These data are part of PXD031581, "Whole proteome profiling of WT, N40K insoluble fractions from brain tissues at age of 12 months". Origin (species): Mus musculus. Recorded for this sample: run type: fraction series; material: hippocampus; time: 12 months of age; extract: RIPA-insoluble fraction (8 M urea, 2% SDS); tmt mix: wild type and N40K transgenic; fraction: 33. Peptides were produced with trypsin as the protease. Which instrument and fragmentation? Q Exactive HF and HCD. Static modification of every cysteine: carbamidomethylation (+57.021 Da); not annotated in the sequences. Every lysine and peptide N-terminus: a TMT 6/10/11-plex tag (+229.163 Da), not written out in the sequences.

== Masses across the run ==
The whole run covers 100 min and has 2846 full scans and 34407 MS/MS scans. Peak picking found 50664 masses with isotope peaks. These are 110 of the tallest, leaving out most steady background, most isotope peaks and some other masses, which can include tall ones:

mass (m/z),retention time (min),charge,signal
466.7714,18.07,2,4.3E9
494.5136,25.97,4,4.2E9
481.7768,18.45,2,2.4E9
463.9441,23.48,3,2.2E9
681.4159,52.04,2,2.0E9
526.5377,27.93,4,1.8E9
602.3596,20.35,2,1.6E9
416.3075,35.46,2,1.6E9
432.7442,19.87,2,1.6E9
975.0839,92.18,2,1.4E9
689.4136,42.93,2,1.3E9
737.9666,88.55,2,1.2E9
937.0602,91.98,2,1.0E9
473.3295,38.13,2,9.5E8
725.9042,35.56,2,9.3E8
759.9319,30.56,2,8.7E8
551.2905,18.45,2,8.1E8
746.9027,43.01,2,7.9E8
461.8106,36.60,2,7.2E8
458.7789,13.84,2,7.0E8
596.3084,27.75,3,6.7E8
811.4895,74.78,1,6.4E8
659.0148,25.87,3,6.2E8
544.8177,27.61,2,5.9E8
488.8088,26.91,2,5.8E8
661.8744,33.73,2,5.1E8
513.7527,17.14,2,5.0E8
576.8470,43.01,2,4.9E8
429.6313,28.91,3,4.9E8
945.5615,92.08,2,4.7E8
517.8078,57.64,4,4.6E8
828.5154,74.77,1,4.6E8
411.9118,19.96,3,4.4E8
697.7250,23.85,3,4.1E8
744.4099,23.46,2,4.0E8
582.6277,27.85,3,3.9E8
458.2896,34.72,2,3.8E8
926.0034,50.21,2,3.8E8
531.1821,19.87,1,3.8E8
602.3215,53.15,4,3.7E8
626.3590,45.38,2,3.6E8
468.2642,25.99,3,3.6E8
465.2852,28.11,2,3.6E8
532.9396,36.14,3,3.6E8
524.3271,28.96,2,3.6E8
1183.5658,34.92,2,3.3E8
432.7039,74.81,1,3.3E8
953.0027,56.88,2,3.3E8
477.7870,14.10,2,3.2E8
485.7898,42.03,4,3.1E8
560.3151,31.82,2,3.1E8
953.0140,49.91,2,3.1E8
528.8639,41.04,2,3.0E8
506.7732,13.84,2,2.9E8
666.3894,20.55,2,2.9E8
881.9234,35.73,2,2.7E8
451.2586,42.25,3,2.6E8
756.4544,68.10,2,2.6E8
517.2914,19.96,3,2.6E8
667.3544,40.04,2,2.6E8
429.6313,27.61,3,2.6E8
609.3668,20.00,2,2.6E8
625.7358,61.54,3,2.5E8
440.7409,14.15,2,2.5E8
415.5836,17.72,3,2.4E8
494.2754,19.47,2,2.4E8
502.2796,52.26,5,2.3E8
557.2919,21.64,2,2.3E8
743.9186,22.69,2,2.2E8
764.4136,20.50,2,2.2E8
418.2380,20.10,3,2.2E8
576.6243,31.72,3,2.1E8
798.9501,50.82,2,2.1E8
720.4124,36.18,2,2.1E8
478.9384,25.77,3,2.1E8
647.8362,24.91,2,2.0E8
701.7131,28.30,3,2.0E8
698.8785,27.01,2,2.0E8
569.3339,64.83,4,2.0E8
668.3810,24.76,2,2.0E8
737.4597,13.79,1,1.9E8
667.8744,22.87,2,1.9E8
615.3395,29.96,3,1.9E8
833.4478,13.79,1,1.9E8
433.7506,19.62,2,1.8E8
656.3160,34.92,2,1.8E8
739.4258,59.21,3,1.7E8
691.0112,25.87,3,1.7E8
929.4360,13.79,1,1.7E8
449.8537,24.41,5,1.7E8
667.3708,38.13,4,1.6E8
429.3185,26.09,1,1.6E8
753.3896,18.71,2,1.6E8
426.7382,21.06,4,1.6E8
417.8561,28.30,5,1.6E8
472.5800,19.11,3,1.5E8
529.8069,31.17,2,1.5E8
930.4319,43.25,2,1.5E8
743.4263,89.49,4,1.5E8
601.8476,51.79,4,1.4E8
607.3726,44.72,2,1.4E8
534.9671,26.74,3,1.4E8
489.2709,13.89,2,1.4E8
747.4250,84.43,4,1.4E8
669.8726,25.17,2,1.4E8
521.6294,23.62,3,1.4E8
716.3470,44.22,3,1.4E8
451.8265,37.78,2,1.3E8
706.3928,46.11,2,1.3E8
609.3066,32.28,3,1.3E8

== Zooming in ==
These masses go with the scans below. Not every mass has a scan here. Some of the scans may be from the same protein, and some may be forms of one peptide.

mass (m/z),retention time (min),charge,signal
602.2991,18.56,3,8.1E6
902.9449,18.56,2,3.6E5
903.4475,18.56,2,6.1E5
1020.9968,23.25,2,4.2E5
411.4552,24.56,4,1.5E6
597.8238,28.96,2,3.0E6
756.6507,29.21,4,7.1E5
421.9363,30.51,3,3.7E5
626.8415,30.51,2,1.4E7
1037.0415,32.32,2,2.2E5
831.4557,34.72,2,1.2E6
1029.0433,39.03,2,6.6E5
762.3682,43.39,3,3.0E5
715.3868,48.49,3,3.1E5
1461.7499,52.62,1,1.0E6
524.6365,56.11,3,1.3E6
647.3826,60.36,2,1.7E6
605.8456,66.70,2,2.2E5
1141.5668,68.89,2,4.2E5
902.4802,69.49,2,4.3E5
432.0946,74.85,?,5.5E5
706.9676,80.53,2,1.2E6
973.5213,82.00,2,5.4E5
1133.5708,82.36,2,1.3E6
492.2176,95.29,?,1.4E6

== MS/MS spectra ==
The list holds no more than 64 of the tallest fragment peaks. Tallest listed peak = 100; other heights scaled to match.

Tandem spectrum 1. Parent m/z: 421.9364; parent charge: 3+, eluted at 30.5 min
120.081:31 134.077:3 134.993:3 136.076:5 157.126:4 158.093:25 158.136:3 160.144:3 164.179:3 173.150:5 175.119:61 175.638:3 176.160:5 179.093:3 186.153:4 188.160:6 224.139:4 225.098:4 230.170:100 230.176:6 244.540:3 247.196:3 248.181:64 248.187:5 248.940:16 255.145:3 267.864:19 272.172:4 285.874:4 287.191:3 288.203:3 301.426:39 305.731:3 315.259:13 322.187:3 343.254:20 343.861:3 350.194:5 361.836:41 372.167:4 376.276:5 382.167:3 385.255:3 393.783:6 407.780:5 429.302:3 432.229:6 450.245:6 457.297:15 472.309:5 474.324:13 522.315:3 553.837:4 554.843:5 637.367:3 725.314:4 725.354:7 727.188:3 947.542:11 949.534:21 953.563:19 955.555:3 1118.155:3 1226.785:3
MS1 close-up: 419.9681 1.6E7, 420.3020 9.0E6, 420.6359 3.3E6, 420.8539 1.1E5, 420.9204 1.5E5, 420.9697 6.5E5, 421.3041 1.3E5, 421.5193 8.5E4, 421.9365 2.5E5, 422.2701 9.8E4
Interpreted peaks: no assignments
Candidate sequences: no confident match

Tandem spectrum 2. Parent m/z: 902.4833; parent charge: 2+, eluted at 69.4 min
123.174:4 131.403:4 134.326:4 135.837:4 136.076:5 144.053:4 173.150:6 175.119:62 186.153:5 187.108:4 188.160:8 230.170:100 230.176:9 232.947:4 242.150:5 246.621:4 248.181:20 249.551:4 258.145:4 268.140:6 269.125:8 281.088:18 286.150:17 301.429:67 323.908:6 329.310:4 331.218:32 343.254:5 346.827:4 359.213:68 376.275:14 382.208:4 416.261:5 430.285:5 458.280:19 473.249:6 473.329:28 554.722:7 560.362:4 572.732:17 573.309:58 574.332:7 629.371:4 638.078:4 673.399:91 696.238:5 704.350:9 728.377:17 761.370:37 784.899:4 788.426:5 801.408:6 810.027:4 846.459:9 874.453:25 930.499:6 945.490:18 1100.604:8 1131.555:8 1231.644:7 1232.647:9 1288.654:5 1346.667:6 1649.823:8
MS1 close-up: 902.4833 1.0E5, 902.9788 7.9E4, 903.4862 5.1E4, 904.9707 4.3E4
Interpreted peaks: 175.119 -> y1; 416.261 -> y3; 574.332 -> y5; 673.399 -> y6; 788.426 -> y7; 930.499 -> y9; 1100.604 -> y11; 1231.644 -> y12; 1346.667 -> y13; 359.213 -> b1; 458.280 -> b2; 573.309 -> b3; 704.350 -> b4; 761.370 -> b5; 874.453 -> b6; 945.490 -> b7; 1131.555 -> b9; 286.150 -> y2-NH3; 331.218 -> a1; 430.285 -> a2; 846.459 -> a6; 242.150 -> int(LQ); 258.145 -> int(VGT); 230.170 -> whole tag; 1232.647 -> y12 isotope
Candidate sequences:
1. EVDMGLAADVGTLQR [99%]
Source protein: Delta(3,5)-Delta(2,4)-dienoyl-CoA isomerase, mitochondrial (Ech1, O35459)

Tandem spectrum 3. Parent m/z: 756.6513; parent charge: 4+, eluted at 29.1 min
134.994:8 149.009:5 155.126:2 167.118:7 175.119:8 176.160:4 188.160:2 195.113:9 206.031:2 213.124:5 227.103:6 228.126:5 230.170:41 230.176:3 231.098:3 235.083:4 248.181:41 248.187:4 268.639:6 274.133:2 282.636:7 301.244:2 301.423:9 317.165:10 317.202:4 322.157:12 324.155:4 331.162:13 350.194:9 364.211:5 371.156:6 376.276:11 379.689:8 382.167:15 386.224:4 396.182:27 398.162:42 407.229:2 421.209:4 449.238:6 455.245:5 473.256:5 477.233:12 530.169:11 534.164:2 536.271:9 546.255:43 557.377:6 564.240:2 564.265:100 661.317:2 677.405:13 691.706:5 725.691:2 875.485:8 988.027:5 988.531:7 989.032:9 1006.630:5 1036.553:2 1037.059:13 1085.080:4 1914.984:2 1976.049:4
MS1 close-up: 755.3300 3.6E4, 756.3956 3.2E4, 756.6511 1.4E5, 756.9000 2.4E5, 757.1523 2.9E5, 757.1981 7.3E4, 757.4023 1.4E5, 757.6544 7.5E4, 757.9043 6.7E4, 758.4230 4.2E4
Interpreted peaks: 376.276 -> y1; 1006.630 -> y5; 988.027 -> y14^2+; 1036.553 -> y15^2+; 1085.080 -> y16^2+; 317.202 -> b1; 477.233 -> b2; 564.265 -> b3; 661.317 -> b4; 546.255 -> b3-H2O; 449.238 -> a2; 536.271 -> a3; 324.155 -> int(PPE); 421.209 -> int(PPPE); 230.170 -> whole tag; 988.531 -> y14^2+ isotope; 989.032 -> y14^2+ 2nd isotope
Candidate sequences:
1. SCSPPPPPPEPTSEGRDSGKEK [90%]
Source protein: Breast carcinoma-amplified sequence 1 homolog (Bcas1, Q80YN3)

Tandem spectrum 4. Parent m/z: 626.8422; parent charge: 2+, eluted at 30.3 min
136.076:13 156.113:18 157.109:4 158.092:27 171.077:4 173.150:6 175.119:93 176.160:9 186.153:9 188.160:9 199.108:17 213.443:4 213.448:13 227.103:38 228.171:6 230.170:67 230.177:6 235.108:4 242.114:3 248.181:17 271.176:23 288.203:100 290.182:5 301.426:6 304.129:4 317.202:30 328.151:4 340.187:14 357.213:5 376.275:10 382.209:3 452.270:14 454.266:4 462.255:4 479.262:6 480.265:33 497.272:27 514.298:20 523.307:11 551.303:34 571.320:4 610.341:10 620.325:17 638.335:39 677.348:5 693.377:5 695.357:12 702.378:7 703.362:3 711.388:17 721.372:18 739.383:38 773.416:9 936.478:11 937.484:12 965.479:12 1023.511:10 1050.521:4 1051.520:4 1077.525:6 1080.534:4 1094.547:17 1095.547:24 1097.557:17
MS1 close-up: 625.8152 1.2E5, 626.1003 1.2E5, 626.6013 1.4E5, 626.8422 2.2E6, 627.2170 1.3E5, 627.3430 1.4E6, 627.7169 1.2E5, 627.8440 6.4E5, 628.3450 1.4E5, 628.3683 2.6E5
Interpreted peaks: 175.119 -> y1; 288.203 -> y2; 514.298 -> y4; 702.378 -> y6; 773.416 -> y7; 936.478 -> y8; 317.202 -> b1; 480.265 -> b2; 551.303 -> b3; 638.335 -> b4; 739.383 -> b5; 965.479 -> b7; 157.109 -> y1-H2O; 158.092 -> y1-NH3; 271.176 -> y2-NH3; 497.272 -> y4-NH3; 462.255 -> b2-H2O; 620.325 -> b4-H2O; 721.372 -> b5-H2O; 452.270 -> a2; 523.307 -> a3; 610.341 -> a4; 711.388 -> a5; 937.484 -> a7; 199.108 -> int(TP); 227.103 -> int(PE); 235.108 -> int(YA); 328.151 -> int(TPE); 340.187 -> int(PEL); 136.076 -> Imm-Y; 230.170 -> whole tag
Candidate sequences:
1. SYASTPELR [99%]
Source protein: Dedicator of cytokinesis protein 10 (Dock10, Q8BZN6) (or a close relative)

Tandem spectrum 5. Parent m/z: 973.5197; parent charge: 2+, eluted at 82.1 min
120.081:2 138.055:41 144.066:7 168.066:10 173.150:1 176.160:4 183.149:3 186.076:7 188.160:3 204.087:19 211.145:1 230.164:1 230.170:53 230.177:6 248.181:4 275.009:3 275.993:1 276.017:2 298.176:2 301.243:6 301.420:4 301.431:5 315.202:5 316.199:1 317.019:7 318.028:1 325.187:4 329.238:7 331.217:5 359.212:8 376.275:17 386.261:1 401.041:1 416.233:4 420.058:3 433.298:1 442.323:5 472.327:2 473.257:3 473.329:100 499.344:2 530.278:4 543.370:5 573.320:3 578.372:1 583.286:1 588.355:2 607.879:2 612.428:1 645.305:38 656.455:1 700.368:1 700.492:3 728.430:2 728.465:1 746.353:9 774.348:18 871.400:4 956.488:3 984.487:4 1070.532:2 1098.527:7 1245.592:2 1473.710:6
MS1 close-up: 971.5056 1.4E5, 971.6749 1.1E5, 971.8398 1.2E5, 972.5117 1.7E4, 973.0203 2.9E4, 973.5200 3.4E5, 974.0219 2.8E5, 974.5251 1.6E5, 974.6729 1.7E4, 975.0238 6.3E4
Interpreted peaks: 376.275 -> y1; 473.329 -> y2; 588.355 -> y3; 359.212 -> b1; 416.233 -> b2; 473.257 -> b3; 530.278 -> b4; 645.305 -> b5; 774.348 -> b6; 871.400 -> b7; 984.487 -> b8; 1098.527 -> b9; 1245.592 -> b10; 1473.710 -> b12; 700.368 -> y10-NH3^2+; 331.217 -> a1; 746.353 -> a6; 956.488 -> a8; 1070.532 -> a9; 183.149 -> int(PL-CO); 211.145 -> int(PL); 325.187 -> int(PLN); 120.081 -> Imm-F; 230.170 -> whole tag
Candidate sequences:
1. EGGGDEPLNFLDPK [99%]
Source protein: RRP12-like protein (Rrp12, Q6P5B0)

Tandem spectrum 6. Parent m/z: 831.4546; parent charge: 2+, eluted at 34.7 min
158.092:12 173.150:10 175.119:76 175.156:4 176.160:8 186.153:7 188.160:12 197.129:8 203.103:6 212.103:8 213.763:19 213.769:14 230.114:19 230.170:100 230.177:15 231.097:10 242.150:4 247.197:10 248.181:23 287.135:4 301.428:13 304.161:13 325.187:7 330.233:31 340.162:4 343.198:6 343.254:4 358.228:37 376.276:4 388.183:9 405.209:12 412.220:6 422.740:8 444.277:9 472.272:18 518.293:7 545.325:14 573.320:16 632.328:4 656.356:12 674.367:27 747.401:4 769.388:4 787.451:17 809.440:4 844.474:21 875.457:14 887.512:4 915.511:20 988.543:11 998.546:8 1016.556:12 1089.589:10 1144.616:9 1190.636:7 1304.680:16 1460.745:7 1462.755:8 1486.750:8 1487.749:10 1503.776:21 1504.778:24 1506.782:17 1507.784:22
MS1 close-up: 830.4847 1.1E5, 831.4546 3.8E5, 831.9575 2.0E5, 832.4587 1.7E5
Interpreted peaks: 175.119 -> y1; 304.161 -> y2; 405.209 -> y3; 518.293 -> y4; 747.401 -> y6; 875.457 -> y8; 988.543 -> y9; 1089.589 -> y10; 1190.636 -> y11; 1304.680 -> y12; 358.228 -> b1; 472.272 -> b2; 573.320 -> b3; 674.367 -> b4; 787.451 -> b5; 844.474 -> b6; 915.511 -> b7; 1016.556 -> b8; 1144.616 -> b9; 158.092 -> y1-NH3; 287.135 -> y2-NH3; 388.183 -> y3-NH3; 656.356 -> b4-H2O; 998.546 -> b8-H2O; 330.233 -> a1; 444.277 -> a2; 545.325 -> a3; 887.512 -> a7; 203.103 -> int(TT); 212.103 -> int(TQ-H2O); 230.114 -> int(TQ); 231.097 -> int(TE); 242.150 -> int(QL); 325.187 -> int(TQL-H2O); 343.198 -> int(TQL); 230.170 -> whole tag
Candidate sequences:
1. QNTTLGATQLTER [99%]
Source protein: Phosphatidylinositol 4-kinase alpha (Pi4ka, E9Q3L2)

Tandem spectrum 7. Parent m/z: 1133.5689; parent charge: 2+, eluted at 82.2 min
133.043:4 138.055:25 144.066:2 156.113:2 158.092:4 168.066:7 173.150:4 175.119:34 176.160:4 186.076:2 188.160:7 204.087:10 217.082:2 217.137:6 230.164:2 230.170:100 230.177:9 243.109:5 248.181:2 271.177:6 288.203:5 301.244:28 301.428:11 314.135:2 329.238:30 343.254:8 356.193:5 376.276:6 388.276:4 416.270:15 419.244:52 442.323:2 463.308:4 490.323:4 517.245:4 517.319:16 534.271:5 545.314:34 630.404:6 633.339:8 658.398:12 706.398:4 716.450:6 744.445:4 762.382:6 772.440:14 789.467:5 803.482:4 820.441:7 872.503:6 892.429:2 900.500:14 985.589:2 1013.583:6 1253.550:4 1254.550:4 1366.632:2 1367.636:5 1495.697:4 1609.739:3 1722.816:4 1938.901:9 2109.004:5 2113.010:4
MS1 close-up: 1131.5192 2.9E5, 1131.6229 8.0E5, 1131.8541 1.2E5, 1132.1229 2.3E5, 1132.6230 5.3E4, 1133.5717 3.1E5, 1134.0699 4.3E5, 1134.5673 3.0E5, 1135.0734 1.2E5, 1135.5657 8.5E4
Interpreted peaks: 175.119 -> y1; 288.203 -> y2; 419.244 -> y3; 534.271 -> y4; 633.339 -> y5; 762.382 -> y6; 1253.550 -> y10; 1366.632 -> y11; 329.238 -> b1; 416.270 -> b2; 545.314 -> b3; 658.398 -> b4; 772.440 -> b5; 900.500 -> b6; 1013.583 -> b7; 158.092 -> y1-NH3; 271.177 -> y2-NH3; 517.245 -> y4-NH3; 301.244 -> a1; 388.276 -> a2; 517.319 -> a3; 630.404 -> a4; 744.445 -> a5; 872.503 -> a6; 985.589 -> a7; 217.082 -> int(SE); 243.109 -> int(NQ); 356.193 -> int(LNQ); 133.043 -> Imm-C(cam); 230.170 -> whole tag; 1254.550 -> y10 isotope
Candidate sequences:
1. VSELNQLCTTEEVDMIR [99%]
Source protein: Dedicator of cytokinesis protein 10 (Dock10, Q8BZN6)

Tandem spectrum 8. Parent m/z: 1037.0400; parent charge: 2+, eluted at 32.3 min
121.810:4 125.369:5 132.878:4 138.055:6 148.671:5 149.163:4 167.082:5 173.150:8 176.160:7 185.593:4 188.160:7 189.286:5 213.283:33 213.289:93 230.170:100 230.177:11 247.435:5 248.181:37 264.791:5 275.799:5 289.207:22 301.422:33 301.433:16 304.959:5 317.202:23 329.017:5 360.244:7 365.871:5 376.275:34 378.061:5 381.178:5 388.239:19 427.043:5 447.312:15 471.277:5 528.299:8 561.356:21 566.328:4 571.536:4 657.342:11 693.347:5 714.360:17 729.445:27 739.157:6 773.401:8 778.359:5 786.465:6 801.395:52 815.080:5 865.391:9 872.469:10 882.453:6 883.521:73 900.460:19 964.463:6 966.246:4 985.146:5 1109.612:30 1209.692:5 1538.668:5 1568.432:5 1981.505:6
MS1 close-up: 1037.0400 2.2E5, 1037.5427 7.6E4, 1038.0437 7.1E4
Interpreted peaks: 376.275 -> y1; 447.312 -> y2; 561.356 -> y3; 729.445 -> y5; 786.465 -> y6; 883.521 -> y7; 1109.612 -> y9; 317.202 -> b1; 388.239 -> b2; 778.359 -> b6; 865.391 -> b7; 964.463 -> b8; 471.277 -> b3-CH4SO; 528.299 -> b4-CH4SO; 657.342 -> b5-CH4SO; 714.360 -> b6-CH4SO; 801.395 -> b7-CH4SO; 900.460 -> b8-CH4SO; 289.207 -> a1; 360.244 -> a2; 381.178 -> int(PEPG); 230.170 -> whole tag
Candidate sequences:
1. SAM[Oxidation]GEGSVPEPGPANAK [99%]
Source protein: Amyloid beta precursor protein binding family B member 1 (Apbb1, Q9QXJ1)

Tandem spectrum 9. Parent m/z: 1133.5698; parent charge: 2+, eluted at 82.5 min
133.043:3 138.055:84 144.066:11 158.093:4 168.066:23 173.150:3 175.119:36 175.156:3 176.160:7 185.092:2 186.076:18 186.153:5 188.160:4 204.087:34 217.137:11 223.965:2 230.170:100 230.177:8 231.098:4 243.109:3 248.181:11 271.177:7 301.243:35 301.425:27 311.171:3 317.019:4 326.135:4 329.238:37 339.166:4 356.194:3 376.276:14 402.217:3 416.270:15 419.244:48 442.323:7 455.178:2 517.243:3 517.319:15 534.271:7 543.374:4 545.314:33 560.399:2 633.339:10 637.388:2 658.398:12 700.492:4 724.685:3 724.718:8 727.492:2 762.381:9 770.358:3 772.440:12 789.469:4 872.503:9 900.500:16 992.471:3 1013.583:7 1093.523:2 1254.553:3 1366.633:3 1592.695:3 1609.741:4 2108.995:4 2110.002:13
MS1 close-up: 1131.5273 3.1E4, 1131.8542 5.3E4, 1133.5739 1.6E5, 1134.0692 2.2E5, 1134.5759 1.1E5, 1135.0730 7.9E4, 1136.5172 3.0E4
Same precursor as scan 7 and at about the same time. Shared peaks include scan 7's b6, b7, y1, y3, y4, y5, y6 and y11.
Interpreted peaks: 175.119 -> y1; 419.244 -> y3; 534.271 -> y4; 633.339 -> y5; 762.381 -> y6; 992.471 -> y8; 1093.523 -> y9; 1366.633 -> y11; 329.238 -> b1; 416.270 -> b2; 545.314 -> b3; 658.398 -> b4; 772.440 -> b5; 900.500 -> b6; 1013.583 -> b7; 158.093 -> y1-NH3; 271.177 -> y2-NH3; 402.217 -> y3-NH3; 517.243 -> y4-NH3; 301.243 -> a1; 517.319 -> a3; 872.503 -> a6; 231.098 -> int(TE); 243.109 -> int(NQ); 356.194 -> int(LNQ); 133.043 -> Imm-C(cam); 230.170 -> whole tag
Candidate sequences:
1. VSELNQLCTTEEVDMIR [99%]
Source protein: Dedicator of cytokinesis protein 10 (Dock10, Q8BZN6)

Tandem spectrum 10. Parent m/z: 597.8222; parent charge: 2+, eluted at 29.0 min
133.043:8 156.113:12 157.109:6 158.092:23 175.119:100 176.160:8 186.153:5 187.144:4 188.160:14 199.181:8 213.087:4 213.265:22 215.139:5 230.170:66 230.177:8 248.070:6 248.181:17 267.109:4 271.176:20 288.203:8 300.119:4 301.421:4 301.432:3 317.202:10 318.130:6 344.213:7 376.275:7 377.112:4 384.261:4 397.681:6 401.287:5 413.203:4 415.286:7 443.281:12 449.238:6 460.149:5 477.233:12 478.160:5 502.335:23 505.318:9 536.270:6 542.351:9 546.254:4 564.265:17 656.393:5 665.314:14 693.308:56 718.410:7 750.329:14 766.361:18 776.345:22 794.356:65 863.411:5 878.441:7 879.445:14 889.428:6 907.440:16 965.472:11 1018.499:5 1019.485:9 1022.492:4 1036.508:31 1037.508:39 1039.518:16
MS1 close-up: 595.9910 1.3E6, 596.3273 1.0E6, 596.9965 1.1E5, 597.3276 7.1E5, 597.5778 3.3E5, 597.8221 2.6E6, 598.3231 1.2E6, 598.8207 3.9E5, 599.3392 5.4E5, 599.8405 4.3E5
Interpreted peaks: 175.119 -> y1; 288.203 -> y2; 401.287 -> y3; 502.335 -> y4; 718.410 -> y6; 878.441 -> y7; 317.202 -> b1; 477.233 -> b2; 564.265 -> b3; 693.308 -> b4; 794.356 -> b5; 907.440 -> b6; 157.109 -> y1-H2O; 158.092 -> y1-NH3; 271.176 -> y2-NH3; 384.261 -> y3-NH3; 546.254 -> b3-H2O; 776.345 -> b5-H2O; 889.428 -> b6-H2O; 449.238 -> a2; 536.270 -> a3; 665.314 -> a4; 766.361 -> a5; 879.445 -> a6; 187.144 -> int(TL-CO); 215.139 -> int(TL); 248.070 -> int(CS); 300.119 -> int(SET-H2O); 318.130 -> int(SET); 377.112 -> int(CSE); 478.160 -> int(CSET); 133.043 -> Imm-C(cam); 230.170 -> whole tag
Candidate sequences:
1. SCSETLLR [99%]
Source protein: RRP12-like protein (Rrp12, Q6P5B0)

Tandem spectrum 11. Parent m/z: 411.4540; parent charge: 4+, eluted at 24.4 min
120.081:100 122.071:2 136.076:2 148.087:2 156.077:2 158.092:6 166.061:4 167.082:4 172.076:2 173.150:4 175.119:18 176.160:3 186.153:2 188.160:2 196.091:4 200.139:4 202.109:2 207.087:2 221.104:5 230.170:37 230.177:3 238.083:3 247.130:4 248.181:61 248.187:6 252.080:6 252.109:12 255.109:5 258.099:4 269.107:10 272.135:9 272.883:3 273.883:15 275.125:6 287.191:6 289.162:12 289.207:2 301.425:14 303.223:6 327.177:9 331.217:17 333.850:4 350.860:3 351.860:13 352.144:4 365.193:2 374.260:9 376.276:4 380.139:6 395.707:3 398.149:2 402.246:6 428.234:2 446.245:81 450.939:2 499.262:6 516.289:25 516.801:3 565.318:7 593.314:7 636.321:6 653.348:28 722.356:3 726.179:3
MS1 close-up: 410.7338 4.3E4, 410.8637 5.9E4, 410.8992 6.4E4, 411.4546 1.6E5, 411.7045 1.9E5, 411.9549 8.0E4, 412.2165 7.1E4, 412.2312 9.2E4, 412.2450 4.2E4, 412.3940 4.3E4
Interpreted peaks: 175.119 -> y1; 289.162 -> y2; 402.246 -> y3; 516.289 -> y4; 653.348 -> y5; 327.177 -> y5^2+; 395.707 -> y6^2+; 331.217 -> b1; 446.245 -> b2; 593.314 -> b3; 722.356 -> b4; 158.092 -> y1-NH3; 272.135 -> y2-NH3; 499.262 -> y4-NH3; 636.321 -> y5-NH3; 428.234 -> b2-H2O; 303.223 -> a1; 565.318 -> a3; 247.130 -> int(HH-CO); 252.109 -> int(HN); 269.107 -> int(MH); 275.125 -> int(HH); 365.193 -> int(HNI); 380.139 -> int(EMH-H2O); 398.149 -> int(EMH); 120.081 -> Imm-F; 230.170 -> whole tag
Candidate sequences:
1. TDFEMHHNINR [99%]
Source protein: Dedicator of cytokinesis protein 10 (Dock10, Q8BZN6)

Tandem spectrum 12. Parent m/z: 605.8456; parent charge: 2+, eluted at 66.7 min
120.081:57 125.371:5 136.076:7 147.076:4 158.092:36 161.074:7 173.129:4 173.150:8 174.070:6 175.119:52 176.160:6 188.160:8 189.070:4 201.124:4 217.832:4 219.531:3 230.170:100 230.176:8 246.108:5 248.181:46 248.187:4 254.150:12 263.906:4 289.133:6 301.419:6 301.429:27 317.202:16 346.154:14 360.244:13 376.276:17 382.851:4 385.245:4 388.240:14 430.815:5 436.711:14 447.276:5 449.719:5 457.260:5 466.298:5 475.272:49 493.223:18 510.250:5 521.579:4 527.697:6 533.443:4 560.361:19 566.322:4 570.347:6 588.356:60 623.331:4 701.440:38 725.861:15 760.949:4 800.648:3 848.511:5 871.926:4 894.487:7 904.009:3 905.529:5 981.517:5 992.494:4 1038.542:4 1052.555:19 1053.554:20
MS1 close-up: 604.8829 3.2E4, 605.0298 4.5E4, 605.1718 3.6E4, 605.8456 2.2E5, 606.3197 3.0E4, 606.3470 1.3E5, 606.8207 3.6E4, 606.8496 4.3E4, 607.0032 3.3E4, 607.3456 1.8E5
Interpreted peaks: 175.119 -> y1; 510.250 -> y4; 623.331 -> y5; 894.487 -> y8; 317.202 -> b1; 388.240 -> b2; 475.272 -> b3; 588.356 -> b4; 701.440 -> b5; 848.511 -> b6; 905.529 -> b7; 158.092 -> y1-NH3; 289.133 -> y2-NH3; 346.154 -> y3-NH3; 493.223 -> y4-NH3; 457.260 -> b3-H2O; 570.347 -> b4-H2O; 360.244 -> a2; 447.276 -> a3; 560.361 -> a4; 161.074 -> int(GM-CO); 173.129 -> int(SL-CO); 189.070 -> int(GM); 201.124 -> int(SL); 385.245 -> int(ASLL); 120.081 -> Imm-F; 230.170 -> whole tag
Candidate sequences:
1. SASLLFGMR [99%]
Source protein: Amyloid beta precursor protein binding family B member 1 (Apbb1, Q9QXJ1)

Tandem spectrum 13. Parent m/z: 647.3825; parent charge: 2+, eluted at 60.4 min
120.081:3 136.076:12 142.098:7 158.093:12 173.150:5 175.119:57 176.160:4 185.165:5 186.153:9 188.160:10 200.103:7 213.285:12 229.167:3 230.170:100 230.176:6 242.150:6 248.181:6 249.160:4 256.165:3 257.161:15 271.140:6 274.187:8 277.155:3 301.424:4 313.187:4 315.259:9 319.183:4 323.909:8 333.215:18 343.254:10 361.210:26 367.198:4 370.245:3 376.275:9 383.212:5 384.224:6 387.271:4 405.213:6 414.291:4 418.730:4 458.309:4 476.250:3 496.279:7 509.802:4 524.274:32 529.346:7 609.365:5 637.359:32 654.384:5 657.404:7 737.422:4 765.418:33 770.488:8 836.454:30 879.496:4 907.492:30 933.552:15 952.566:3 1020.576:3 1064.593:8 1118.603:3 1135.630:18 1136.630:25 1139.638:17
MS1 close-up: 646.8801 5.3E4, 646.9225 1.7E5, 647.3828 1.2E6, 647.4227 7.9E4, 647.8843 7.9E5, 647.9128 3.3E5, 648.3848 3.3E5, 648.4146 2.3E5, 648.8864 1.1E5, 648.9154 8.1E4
Interpreted peaks: 175.119 -> y1; 274.187 -> y2; 387.271 -> y3; 458.309 -> y4; 529.346 -> y5; 657.404 -> y6; 770.488 -> y7; 933.552 -> y8; 361.210 -> b1; 524.274 -> b2; 637.359 -> b3; 765.418 -> b4; 836.454 -> b5; 907.492 -> b6; 1020.576 -> b7; 158.093 -> y1-NH3; 257.161 -> y2-NH3; 370.245 -> y3-NH3; 333.215 -> a1; 496.279 -> a2; 609.365 -> a3; 737.422 -> a4; 879.496 -> a6; 200.103 -> int(QA); 242.150 -> int(LQ); 249.160 -> int(YL-CO); 256.165 -> int(AAI); 271.140 -> int(QAA); 277.155 -> int(YL); 313.187 -> int(LQA); 384.224 -> int(LQAA); 405.213 -> int(YLQ); 476.250 -> int(YLQA); 136.076 -> Imm-Y; 230.170 -> whole tag
Candidate sequences:
1. MYLQAAIVR [99%]
Source protein: Cullin-2 (Cul2, Q9D4H8)

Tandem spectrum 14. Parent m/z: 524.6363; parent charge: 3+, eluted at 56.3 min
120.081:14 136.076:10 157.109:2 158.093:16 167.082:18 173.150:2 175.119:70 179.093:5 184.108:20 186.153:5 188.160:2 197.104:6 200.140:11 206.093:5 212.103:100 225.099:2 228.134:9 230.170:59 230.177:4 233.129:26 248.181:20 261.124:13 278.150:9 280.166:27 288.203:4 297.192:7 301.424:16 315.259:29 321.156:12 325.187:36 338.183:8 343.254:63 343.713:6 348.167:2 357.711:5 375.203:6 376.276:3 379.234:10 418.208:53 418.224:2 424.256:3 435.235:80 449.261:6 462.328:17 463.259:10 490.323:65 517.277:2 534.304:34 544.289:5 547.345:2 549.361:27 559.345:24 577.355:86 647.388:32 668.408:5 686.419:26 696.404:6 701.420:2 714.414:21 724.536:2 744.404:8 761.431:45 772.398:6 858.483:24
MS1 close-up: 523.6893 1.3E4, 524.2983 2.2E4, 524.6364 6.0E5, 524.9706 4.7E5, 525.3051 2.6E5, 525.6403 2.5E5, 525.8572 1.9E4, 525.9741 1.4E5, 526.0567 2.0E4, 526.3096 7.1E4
Interpreted peaks: 175.119 -> y1; 338.183 -> y2; 435.235 -> y3; 534.304 -> y4; 647.388 -> y5; 761.431 -> y6; 858.483 -> y7; 343.254 -> b1; 490.323 -> b2; 577.355 -> b3; 714.414 -> b4; 357.711 -> b4^2+; 463.259 -> b6^2+; 157.109 -> y1-H2O; 158.093 -> y1-NH3; 321.156 -> y2-NH3; 418.208 -> y3-NH3; 517.277 -> y4-NH3; 744.404 -> y6-NH3; 559.345 -> b3-H2O; 696.404 -> b4-H2O; 315.259 -> a1; 462.328 -> a2; 549.361 -> a3; 686.419 -> a4; 184.108 -> int(PN-CO); 197.104 -> int(SH-CO); 200.140 -> int(NI-CO); 212.103 -> int(PN); 225.099 -> int(SH); 228.134 -> int(NI); 233.129 -> int(PY-CO); 261.124 -> int(PY); 325.187 -> int(PNI); 424.256 -> int(PNIV); 120.081 -> Imm-F; 136.076 -> Imm-Y; 230.170 -> whole tag
Candidate sequences:
1. LFSHPNIVPYR [99%]
Source protein: STE20-related kinase adapter protein alpha (Strada, Q3UUJ4)

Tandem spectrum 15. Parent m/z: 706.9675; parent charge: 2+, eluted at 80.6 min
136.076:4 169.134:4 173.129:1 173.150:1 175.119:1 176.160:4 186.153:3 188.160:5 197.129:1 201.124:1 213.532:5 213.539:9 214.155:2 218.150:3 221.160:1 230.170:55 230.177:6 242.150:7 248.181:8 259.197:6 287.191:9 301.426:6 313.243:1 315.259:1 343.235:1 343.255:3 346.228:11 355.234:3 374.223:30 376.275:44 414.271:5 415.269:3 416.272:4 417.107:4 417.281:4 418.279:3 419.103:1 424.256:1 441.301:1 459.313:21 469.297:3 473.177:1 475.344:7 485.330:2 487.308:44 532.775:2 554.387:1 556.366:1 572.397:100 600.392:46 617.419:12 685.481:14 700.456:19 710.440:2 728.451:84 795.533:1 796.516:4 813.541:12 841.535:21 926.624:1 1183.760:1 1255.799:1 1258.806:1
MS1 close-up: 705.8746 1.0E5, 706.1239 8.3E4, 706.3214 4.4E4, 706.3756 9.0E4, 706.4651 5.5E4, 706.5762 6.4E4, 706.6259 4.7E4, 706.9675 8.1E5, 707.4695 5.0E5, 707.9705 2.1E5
Interpreted peaks: 376.275 -> y1; 475.344 -> y2; 572.397 -> y3; 685.481 -> y4; 813.541 -> y5; 926.624 -> y6; 287.191 -> b1; 374.223 -> b2; 487.308 -> b3; 600.392 -> b4; 728.451 -> b5; 841.535 -> b6; 554.387 -> y3-H2O; 796.516 -> y5-NH3; 469.297 -> b3-H2O; 710.440 -> b5-H2O; 259.197 -> a1; 346.228 -> a2; 459.313 -> a3; 700.456 -> a5; 169.134 -> int(PV-CO); 173.129 -> int(SL-CO); 197.129 -> int(PV); 201.124 -> int(SL); 214.155 -> int(LQ-CO); 242.150 -> int(LQ); 355.234 -> int(LLQ); 230.170 -> whole tag
Candidate sequences:
1. GSLLQIPVK [99%]
Source protein: Sodium bicarbonate cotransporter 3 (Slc4a7, Q8BTY2)

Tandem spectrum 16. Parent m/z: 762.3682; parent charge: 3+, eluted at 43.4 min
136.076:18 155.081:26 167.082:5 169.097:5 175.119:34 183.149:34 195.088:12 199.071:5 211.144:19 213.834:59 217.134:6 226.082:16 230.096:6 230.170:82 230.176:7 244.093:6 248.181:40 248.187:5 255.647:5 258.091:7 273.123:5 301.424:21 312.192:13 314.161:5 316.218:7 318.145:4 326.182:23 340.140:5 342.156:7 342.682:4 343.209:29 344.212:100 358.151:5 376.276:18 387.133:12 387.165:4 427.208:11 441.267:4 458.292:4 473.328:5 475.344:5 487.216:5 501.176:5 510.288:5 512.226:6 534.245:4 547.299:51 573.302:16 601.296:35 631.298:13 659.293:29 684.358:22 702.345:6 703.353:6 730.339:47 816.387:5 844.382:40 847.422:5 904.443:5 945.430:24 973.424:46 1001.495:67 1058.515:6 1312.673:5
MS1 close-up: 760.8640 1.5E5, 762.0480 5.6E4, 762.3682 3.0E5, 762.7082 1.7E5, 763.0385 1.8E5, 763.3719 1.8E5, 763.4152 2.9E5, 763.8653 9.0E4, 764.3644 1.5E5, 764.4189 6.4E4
Interpreted peaks: 175.119 -> y1; 343.209 -> y3; 547.299 -> y5; 684.358 -> y6; 342.682 -> y6^2+; 847.422 -> y7; 904.443 -> y8; 1001.495 -> y9; 1312.673 -> y12; 344.212 -> b1; 441.267 -> b2; 601.296 -> b3; 730.339 -> b4; 844.382 -> b5; 973.424 -> b6; 326.182 -> y3-NH3; 316.218 -> a1; 573.302 -> a3; 702.345 -> a4; 816.387 -> a5; 945.430 -> a6; 155.081 -> int(PG); 169.097 -> int(PA); 183.149 -> int(PL-CO); 195.088 -> int(HG); 211.144 -> int(PL); 226.082 -> int(EN-H2O); 230.096 -> int(PC-CO); 244.093 -> int(EN); 258.091 -> int(PC); 312.192 -> int(PLT); 318.145 -> int(PGY); 342.156 -> int(HGF); 358.151 -> int(GYH); 387.133 -> int(PCE); 501.176 -> int(PCEN); 512.226 -> int(PGYHG); 659.293 -> int(PGYHGF); 136.076 -> Imm-Y; 230.170 -> whole tag
Candidate sequences:
1. NPCENEPLTPGYHGFPAR [99%]
Source protein: a variant or close relative of RNA binding protein fox-1 homolog 2 (Rbfox2, Q8BP71)

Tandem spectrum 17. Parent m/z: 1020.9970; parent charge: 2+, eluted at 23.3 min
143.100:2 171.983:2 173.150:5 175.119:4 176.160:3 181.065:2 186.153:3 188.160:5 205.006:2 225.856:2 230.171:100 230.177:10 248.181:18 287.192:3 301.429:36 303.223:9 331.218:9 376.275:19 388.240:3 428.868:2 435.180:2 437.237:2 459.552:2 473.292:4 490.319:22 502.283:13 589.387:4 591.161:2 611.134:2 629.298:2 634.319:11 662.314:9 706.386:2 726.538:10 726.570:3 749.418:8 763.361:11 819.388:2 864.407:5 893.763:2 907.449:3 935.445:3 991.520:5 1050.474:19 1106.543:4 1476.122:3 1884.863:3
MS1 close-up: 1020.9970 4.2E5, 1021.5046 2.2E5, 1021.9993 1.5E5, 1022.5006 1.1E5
Interpreted peaks: 376.275 -> y1; 490.319 -> y2; 589.387 -> y3; 749.418 -> y4; 991.520 -> y6; 1106.543 -> y7; 331.218 -> b1; 388.240 -> b2; 502.283 -> b3; 662.314 -> b4; 763.361 -> b5; 864.407 -> b6; 935.445 -> b7; 1050.474 -> b8; 473.292 -> y2-NH3; 303.223 -> a1; 634.319 -> a4; 907.449 -> a7; 230.171 -> whole tag
Candidate sequences:
1. TGNCTTADQNCVNK [99%]
Source protein: Potassium voltage-gated channel subfamily A member 1 (Kcna1, P16388)

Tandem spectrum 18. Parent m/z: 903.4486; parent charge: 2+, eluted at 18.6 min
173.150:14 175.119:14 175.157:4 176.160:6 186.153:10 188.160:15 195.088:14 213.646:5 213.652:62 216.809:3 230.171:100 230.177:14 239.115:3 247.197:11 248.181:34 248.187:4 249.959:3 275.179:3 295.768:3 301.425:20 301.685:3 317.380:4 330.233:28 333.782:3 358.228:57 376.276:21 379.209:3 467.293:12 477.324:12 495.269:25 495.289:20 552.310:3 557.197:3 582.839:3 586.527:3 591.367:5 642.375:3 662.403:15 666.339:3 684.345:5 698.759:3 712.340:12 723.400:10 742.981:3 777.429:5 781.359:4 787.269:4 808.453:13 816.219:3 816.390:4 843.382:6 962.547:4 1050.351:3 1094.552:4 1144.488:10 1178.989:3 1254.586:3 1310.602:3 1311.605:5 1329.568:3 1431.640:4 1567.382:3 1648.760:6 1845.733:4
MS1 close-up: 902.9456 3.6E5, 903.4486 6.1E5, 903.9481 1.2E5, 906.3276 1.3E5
Interpreted peaks: 376.276 -> y1; 477.324 -> y2; 591.367 -> y3; 662.403 -> y4; 777.429 -> y5; 1310.602 -> y10; 358.228 -> b1; 495.289 -> b2; 552.310 -> b3; 712.340 -> b4; 843.382 -> b5; 330.233 -> a1; 467.293 -> a2; 684.345 -> a4; 230.171 -> whole tag; 1311.605 -> y10 isotope
Candidate sequences:
1. QHGCMANDANTK selected as M+1 [70%]
2. QHGCMAN[Deamidated]DANTK [30%]
Either deamidation, or the instrument picked a heavier isotope.
Source protein: ADP-ribosylation factor GTPase-activating protein 2 (Arfgap2, Q99K28)

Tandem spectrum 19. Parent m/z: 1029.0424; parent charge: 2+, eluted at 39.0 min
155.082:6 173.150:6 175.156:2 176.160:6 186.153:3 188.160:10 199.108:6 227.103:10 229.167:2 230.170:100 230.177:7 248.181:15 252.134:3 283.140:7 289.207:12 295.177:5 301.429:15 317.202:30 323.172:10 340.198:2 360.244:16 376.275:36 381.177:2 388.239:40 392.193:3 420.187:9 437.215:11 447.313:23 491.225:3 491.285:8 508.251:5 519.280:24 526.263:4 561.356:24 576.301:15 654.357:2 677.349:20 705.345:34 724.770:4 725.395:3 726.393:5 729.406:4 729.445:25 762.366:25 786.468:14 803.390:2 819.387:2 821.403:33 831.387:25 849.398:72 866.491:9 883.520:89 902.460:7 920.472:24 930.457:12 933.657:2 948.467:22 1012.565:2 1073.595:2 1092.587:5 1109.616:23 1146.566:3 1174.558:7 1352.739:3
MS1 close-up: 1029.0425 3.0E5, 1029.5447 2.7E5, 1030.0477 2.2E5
Compared with scan 8, the neutral mass is about 16.00 Da lighter. Shared peaks include that scan's b2, y1, y2, y3, y5, y6, y7 and y9. Moved by the same mass: that scan's b6 to 762.366, b7 to 849.398, b8 to 948.467.
Interpreted peaks: 376.275 -> y1; 447.313 -> y2; 561.356 -> y3; 729.445 -> y5; 786.468 -> y6; 883.520 -> y7; 1012.565 -> y8; 1109.616 -> y9; 1352.739 -> y12; 317.202 -> b1; 388.239 -> b2; 519.280 -> b3; 576.301 -> b4; 705.345 -> b5; 762.366 -> b6; 849.398 -> b7; 948.467 -> b8; 1174.558 -> b10; 866.491 -> y7-NH3; 1092.587 -> y9-NH3; 831.387 -> b7-H2O; 930.457 -> b8-H2O; 289.207 -> a1; 360.244 -> a2; 491.285 -> a3; 677.349 -> a5; 821.403 -> a7; 920.472 -> a8; 1146.566 -> a10; 155.082 -> int(PG); 199.108 -> int(PE-CO); 227.103 -> int(PE); 252.134 -> int(PGP); 283.140 -> int(PAN); 323.172 -> int(PGPA); 381.177 -> int(PEPG); 437.215 -> int(PGPAN); 508.251 -> int(PGPANA); 230.170 -> whole tag
Candidate sequences:
1. SAMGEGSVPEPGPANAK [99%]
Source protein: Amyloid beta precursor protein binding family B member 1 (Apbb1, Q9QXJ1)

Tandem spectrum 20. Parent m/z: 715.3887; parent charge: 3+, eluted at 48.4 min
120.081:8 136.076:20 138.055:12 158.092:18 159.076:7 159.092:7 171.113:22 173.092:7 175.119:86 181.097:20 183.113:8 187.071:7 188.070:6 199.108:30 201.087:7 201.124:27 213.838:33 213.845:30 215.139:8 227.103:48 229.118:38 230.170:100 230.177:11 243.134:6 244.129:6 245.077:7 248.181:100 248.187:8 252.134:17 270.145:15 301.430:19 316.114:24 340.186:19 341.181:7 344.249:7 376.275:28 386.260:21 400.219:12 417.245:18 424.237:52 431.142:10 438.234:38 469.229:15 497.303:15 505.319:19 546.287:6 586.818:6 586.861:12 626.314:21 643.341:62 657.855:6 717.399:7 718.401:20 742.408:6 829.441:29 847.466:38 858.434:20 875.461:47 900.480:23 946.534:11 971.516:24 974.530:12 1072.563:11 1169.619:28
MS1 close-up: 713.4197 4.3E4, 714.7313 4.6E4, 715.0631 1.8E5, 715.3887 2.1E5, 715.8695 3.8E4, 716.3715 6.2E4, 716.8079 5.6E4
Interpreted peaks: 175.119 -> y1; 417.245 -> y3; 546.287 -> y4; 643.341 -> y5; 742.408 -> y6; 829.441 -> y7; 900.480 -> y8; 971.516 -> y9; 1072.563 -> y10; 1169.619 -> y11; 875.461 -> b5; 438.234 -> b5^2+; 974.530 -> b6; 586.818 -> b8^2+; 657.855 -> b10^2+; 158.092 -> y1-NH3; 400.219 -> y3-NH3; 626.314 -> y5-NH3; 497.303 -> b2-NH3; 858.434 -> b5-NH3; 847.466 -> a5; 946.534 -> a6; 244.129 -> int(TAA); 252.134 -> int(PTA-H2O); 270.145 -> int(PTA); 340.186 -> int(PEL); 341.181 -> int(PTAA); 469.229 -> int(PELE); 230.170 -> whole tag
Candidate sequences:
1. RQMTEVPTAASVPELER selected as M+1 [99%]
Source protein: RIKEN cDNA 4933427D14 gene (4933427D14Rik, A0A0N4SUT6)

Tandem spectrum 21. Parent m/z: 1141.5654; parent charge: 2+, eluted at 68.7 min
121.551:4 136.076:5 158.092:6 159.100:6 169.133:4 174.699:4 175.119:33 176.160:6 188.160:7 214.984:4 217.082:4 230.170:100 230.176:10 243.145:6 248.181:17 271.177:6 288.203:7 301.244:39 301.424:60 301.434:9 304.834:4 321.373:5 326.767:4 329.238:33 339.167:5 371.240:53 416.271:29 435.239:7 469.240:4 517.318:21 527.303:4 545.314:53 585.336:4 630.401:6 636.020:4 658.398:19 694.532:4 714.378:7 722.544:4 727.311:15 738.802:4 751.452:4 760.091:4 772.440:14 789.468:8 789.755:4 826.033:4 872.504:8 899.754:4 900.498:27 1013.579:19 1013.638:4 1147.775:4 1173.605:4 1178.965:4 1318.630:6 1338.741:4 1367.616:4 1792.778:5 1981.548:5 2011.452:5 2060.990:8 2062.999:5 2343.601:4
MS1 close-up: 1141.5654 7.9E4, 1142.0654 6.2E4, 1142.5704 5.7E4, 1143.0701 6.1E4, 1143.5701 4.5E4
Relative to scan 9, this peptide measures about 15.99 Da heavier. The peaks in common include that scan's b1, b2, b3, b4, b5, b6, b7 and y1. Moved by the same mass: that scan's y3 to 435.239.
Interpreted peaks: 175.119 -> y1; 288.203 -> y2; 435.239 -> y3; 329.238 -> b1; 416.271 -> b2; 545.314 -> b3; 658.398 -> b4; 772.440 -> b5; 900.498 -> b6; 1013.579 -> b7; 1173.605 -> b8; 158.092 -> y1-NH3; 271.177 -> y2-NH3; 371.240 -> y3-CH4SO; 585.336 -> y5-CH4SO; 714.378 -> y6-CH4SO; 1318.630 -> y11-CH4SO; 527.303 -> b3-H2O; 301.244 -> a1; 517.318 -> a3; 630.401 -> a4; 872.504 -> a6; 217.082 -> int(SE); 230.170 -> whole tag
Candidate sequences:
1. VSELNQLCTTEEVDM[Oxidation]IR [99%]
Source protein: Dedicator of cytokinesis protein 10 (Dock10, Q8BZN6)

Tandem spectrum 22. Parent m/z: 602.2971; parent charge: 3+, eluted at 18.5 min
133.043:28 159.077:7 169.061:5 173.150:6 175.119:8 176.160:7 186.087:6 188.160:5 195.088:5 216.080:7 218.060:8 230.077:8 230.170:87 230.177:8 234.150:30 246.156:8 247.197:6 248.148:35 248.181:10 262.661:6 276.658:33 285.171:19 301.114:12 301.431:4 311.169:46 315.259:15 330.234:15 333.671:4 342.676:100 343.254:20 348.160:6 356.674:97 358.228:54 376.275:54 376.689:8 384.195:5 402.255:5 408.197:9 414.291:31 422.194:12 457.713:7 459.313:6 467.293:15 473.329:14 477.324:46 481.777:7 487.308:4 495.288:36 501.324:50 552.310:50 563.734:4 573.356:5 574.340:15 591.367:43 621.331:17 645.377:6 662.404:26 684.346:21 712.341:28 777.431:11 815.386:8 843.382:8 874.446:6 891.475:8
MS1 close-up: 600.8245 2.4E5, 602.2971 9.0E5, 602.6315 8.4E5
Interpreted peaks: 376.275 -> y1; 477.324 -> y2; 591.367 -> y3; 662.404 -> y4; 777.431 -> y5; 891.475 -> y6; 358.228 -> b1; 495.288 -> b2; 248.148 -> b2^2+; 552.310 -> b3; 276.658 -> b3^2+; 712.341 -> b4; 356.674 -> b4^2+; 843.382 -> b5; 422.194 -> b5^2+; 457.713 -> b6^2+; 459.313 -> y2-H2O; 573.356 -> y3-H2O; 574.340 -> y3-NH3; 645.377 -> y4-NH3; 874.446 -> y6-NH3; 348.160 -> b4-NH3^2+; 563.734 -> b8-NH3^2+; 330.234 -> a1; 467.293 -> a2; 684.346 -> a4; 815.386 -> a5; 186.087 -> int(AN); 195.088 -> int(HG); 218.060 -> int(GC); 230.077 -> int(ND); 301.114 -> int(AND); 133.043 -> Imm-C(cam); 230.170 -> whole tag
Candidate sequences:
1. QHGCMANDANTK [90%]
Source protein: ADP-ribosylation factor GTPase-activating protein 2 (Arfgap2, Q99K28)

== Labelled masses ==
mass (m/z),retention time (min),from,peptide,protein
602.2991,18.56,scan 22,QHGCMANDANTK,Arfgap2
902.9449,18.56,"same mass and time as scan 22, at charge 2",QHGCMANDANTK,Arfgap2
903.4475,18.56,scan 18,QHGCMANDANTK selected as M+1 (uncertain),Arfgap2
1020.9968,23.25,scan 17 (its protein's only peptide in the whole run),TGNCTTADQNCVNK,Kcna1 (rests on one peptide)
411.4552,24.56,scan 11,TDFEMHHNINR,Dock10
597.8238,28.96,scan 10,SCSETLLR,Rrp12
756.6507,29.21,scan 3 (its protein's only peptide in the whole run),SCSPPPPPPEPTSEGRDSGKEK,Bcas1 (rests on one peptide)
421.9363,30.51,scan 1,unassigned,-
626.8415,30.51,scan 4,SYASTPELR,Dock10 (or a close relative)
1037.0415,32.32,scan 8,SAM[Oxidation]GEGSVPEPGPANAK,Apbb1
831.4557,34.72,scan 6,QNTTLGATQLTER,Pi4ka
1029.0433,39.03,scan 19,SAMGEGSVPEPGPANAK,Apbb1
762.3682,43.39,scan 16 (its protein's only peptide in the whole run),NPCENEPLTPGYHGFPAR,a variant or close relative of Rbfox2 (rests on one peptide)
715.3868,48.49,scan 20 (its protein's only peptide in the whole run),RQMTEVPTAASVPELER selected as M+1,RIKEN cDNA 4933427D14 gene (A0A0N4SUT6) (rests on one peptide)
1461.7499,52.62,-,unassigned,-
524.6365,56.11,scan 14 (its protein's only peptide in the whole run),LFSHPNIVPYR,Strada (rests on one peptide)
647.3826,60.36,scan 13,MYLQAAIVR,Cul2
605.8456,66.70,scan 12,SASLLFGMR,Apbb1
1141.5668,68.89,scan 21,VSELNQLCTTEEVDM[Oxidation]IR,Dock10
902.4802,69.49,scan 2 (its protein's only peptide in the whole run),EVDMGLAADVGTLQR,Ech1 (rests on one peptide)
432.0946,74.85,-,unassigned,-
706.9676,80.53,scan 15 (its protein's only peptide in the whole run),GSLLQIPVK,Slc4a7 (rests on one peptide)
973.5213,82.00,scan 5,EGGGDEPLNFLDPK,Rrp12
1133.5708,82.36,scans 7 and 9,VSELNQLCTTEEVDMIR,Dock10
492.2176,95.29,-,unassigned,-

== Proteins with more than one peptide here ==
- Scans 4, 7, 9, 11 and 21: 3 peptides of Dedicator of cytokinesis protein 10 (Dock10, Q8BZN6). These scans cover residues 1691-1699, 1966-1976 and 2040-2056 of its 2187 residues. 1 of the peptides could also come from a close relative.
- Scans 5 and 10: 2 peptides of RRP12-like protein (Rrp12, Q6P5B0). These scans cover residues 326-333 and 1110-1123 of its 1295 residues.
- Scans 8, 12 and 19: 2 peptides of Amyloid beta precursor protein binding family B member 1 (Apbb1, Q9QXJ1). These scans cover residues 52-68 and 205-213 of its 710 residues.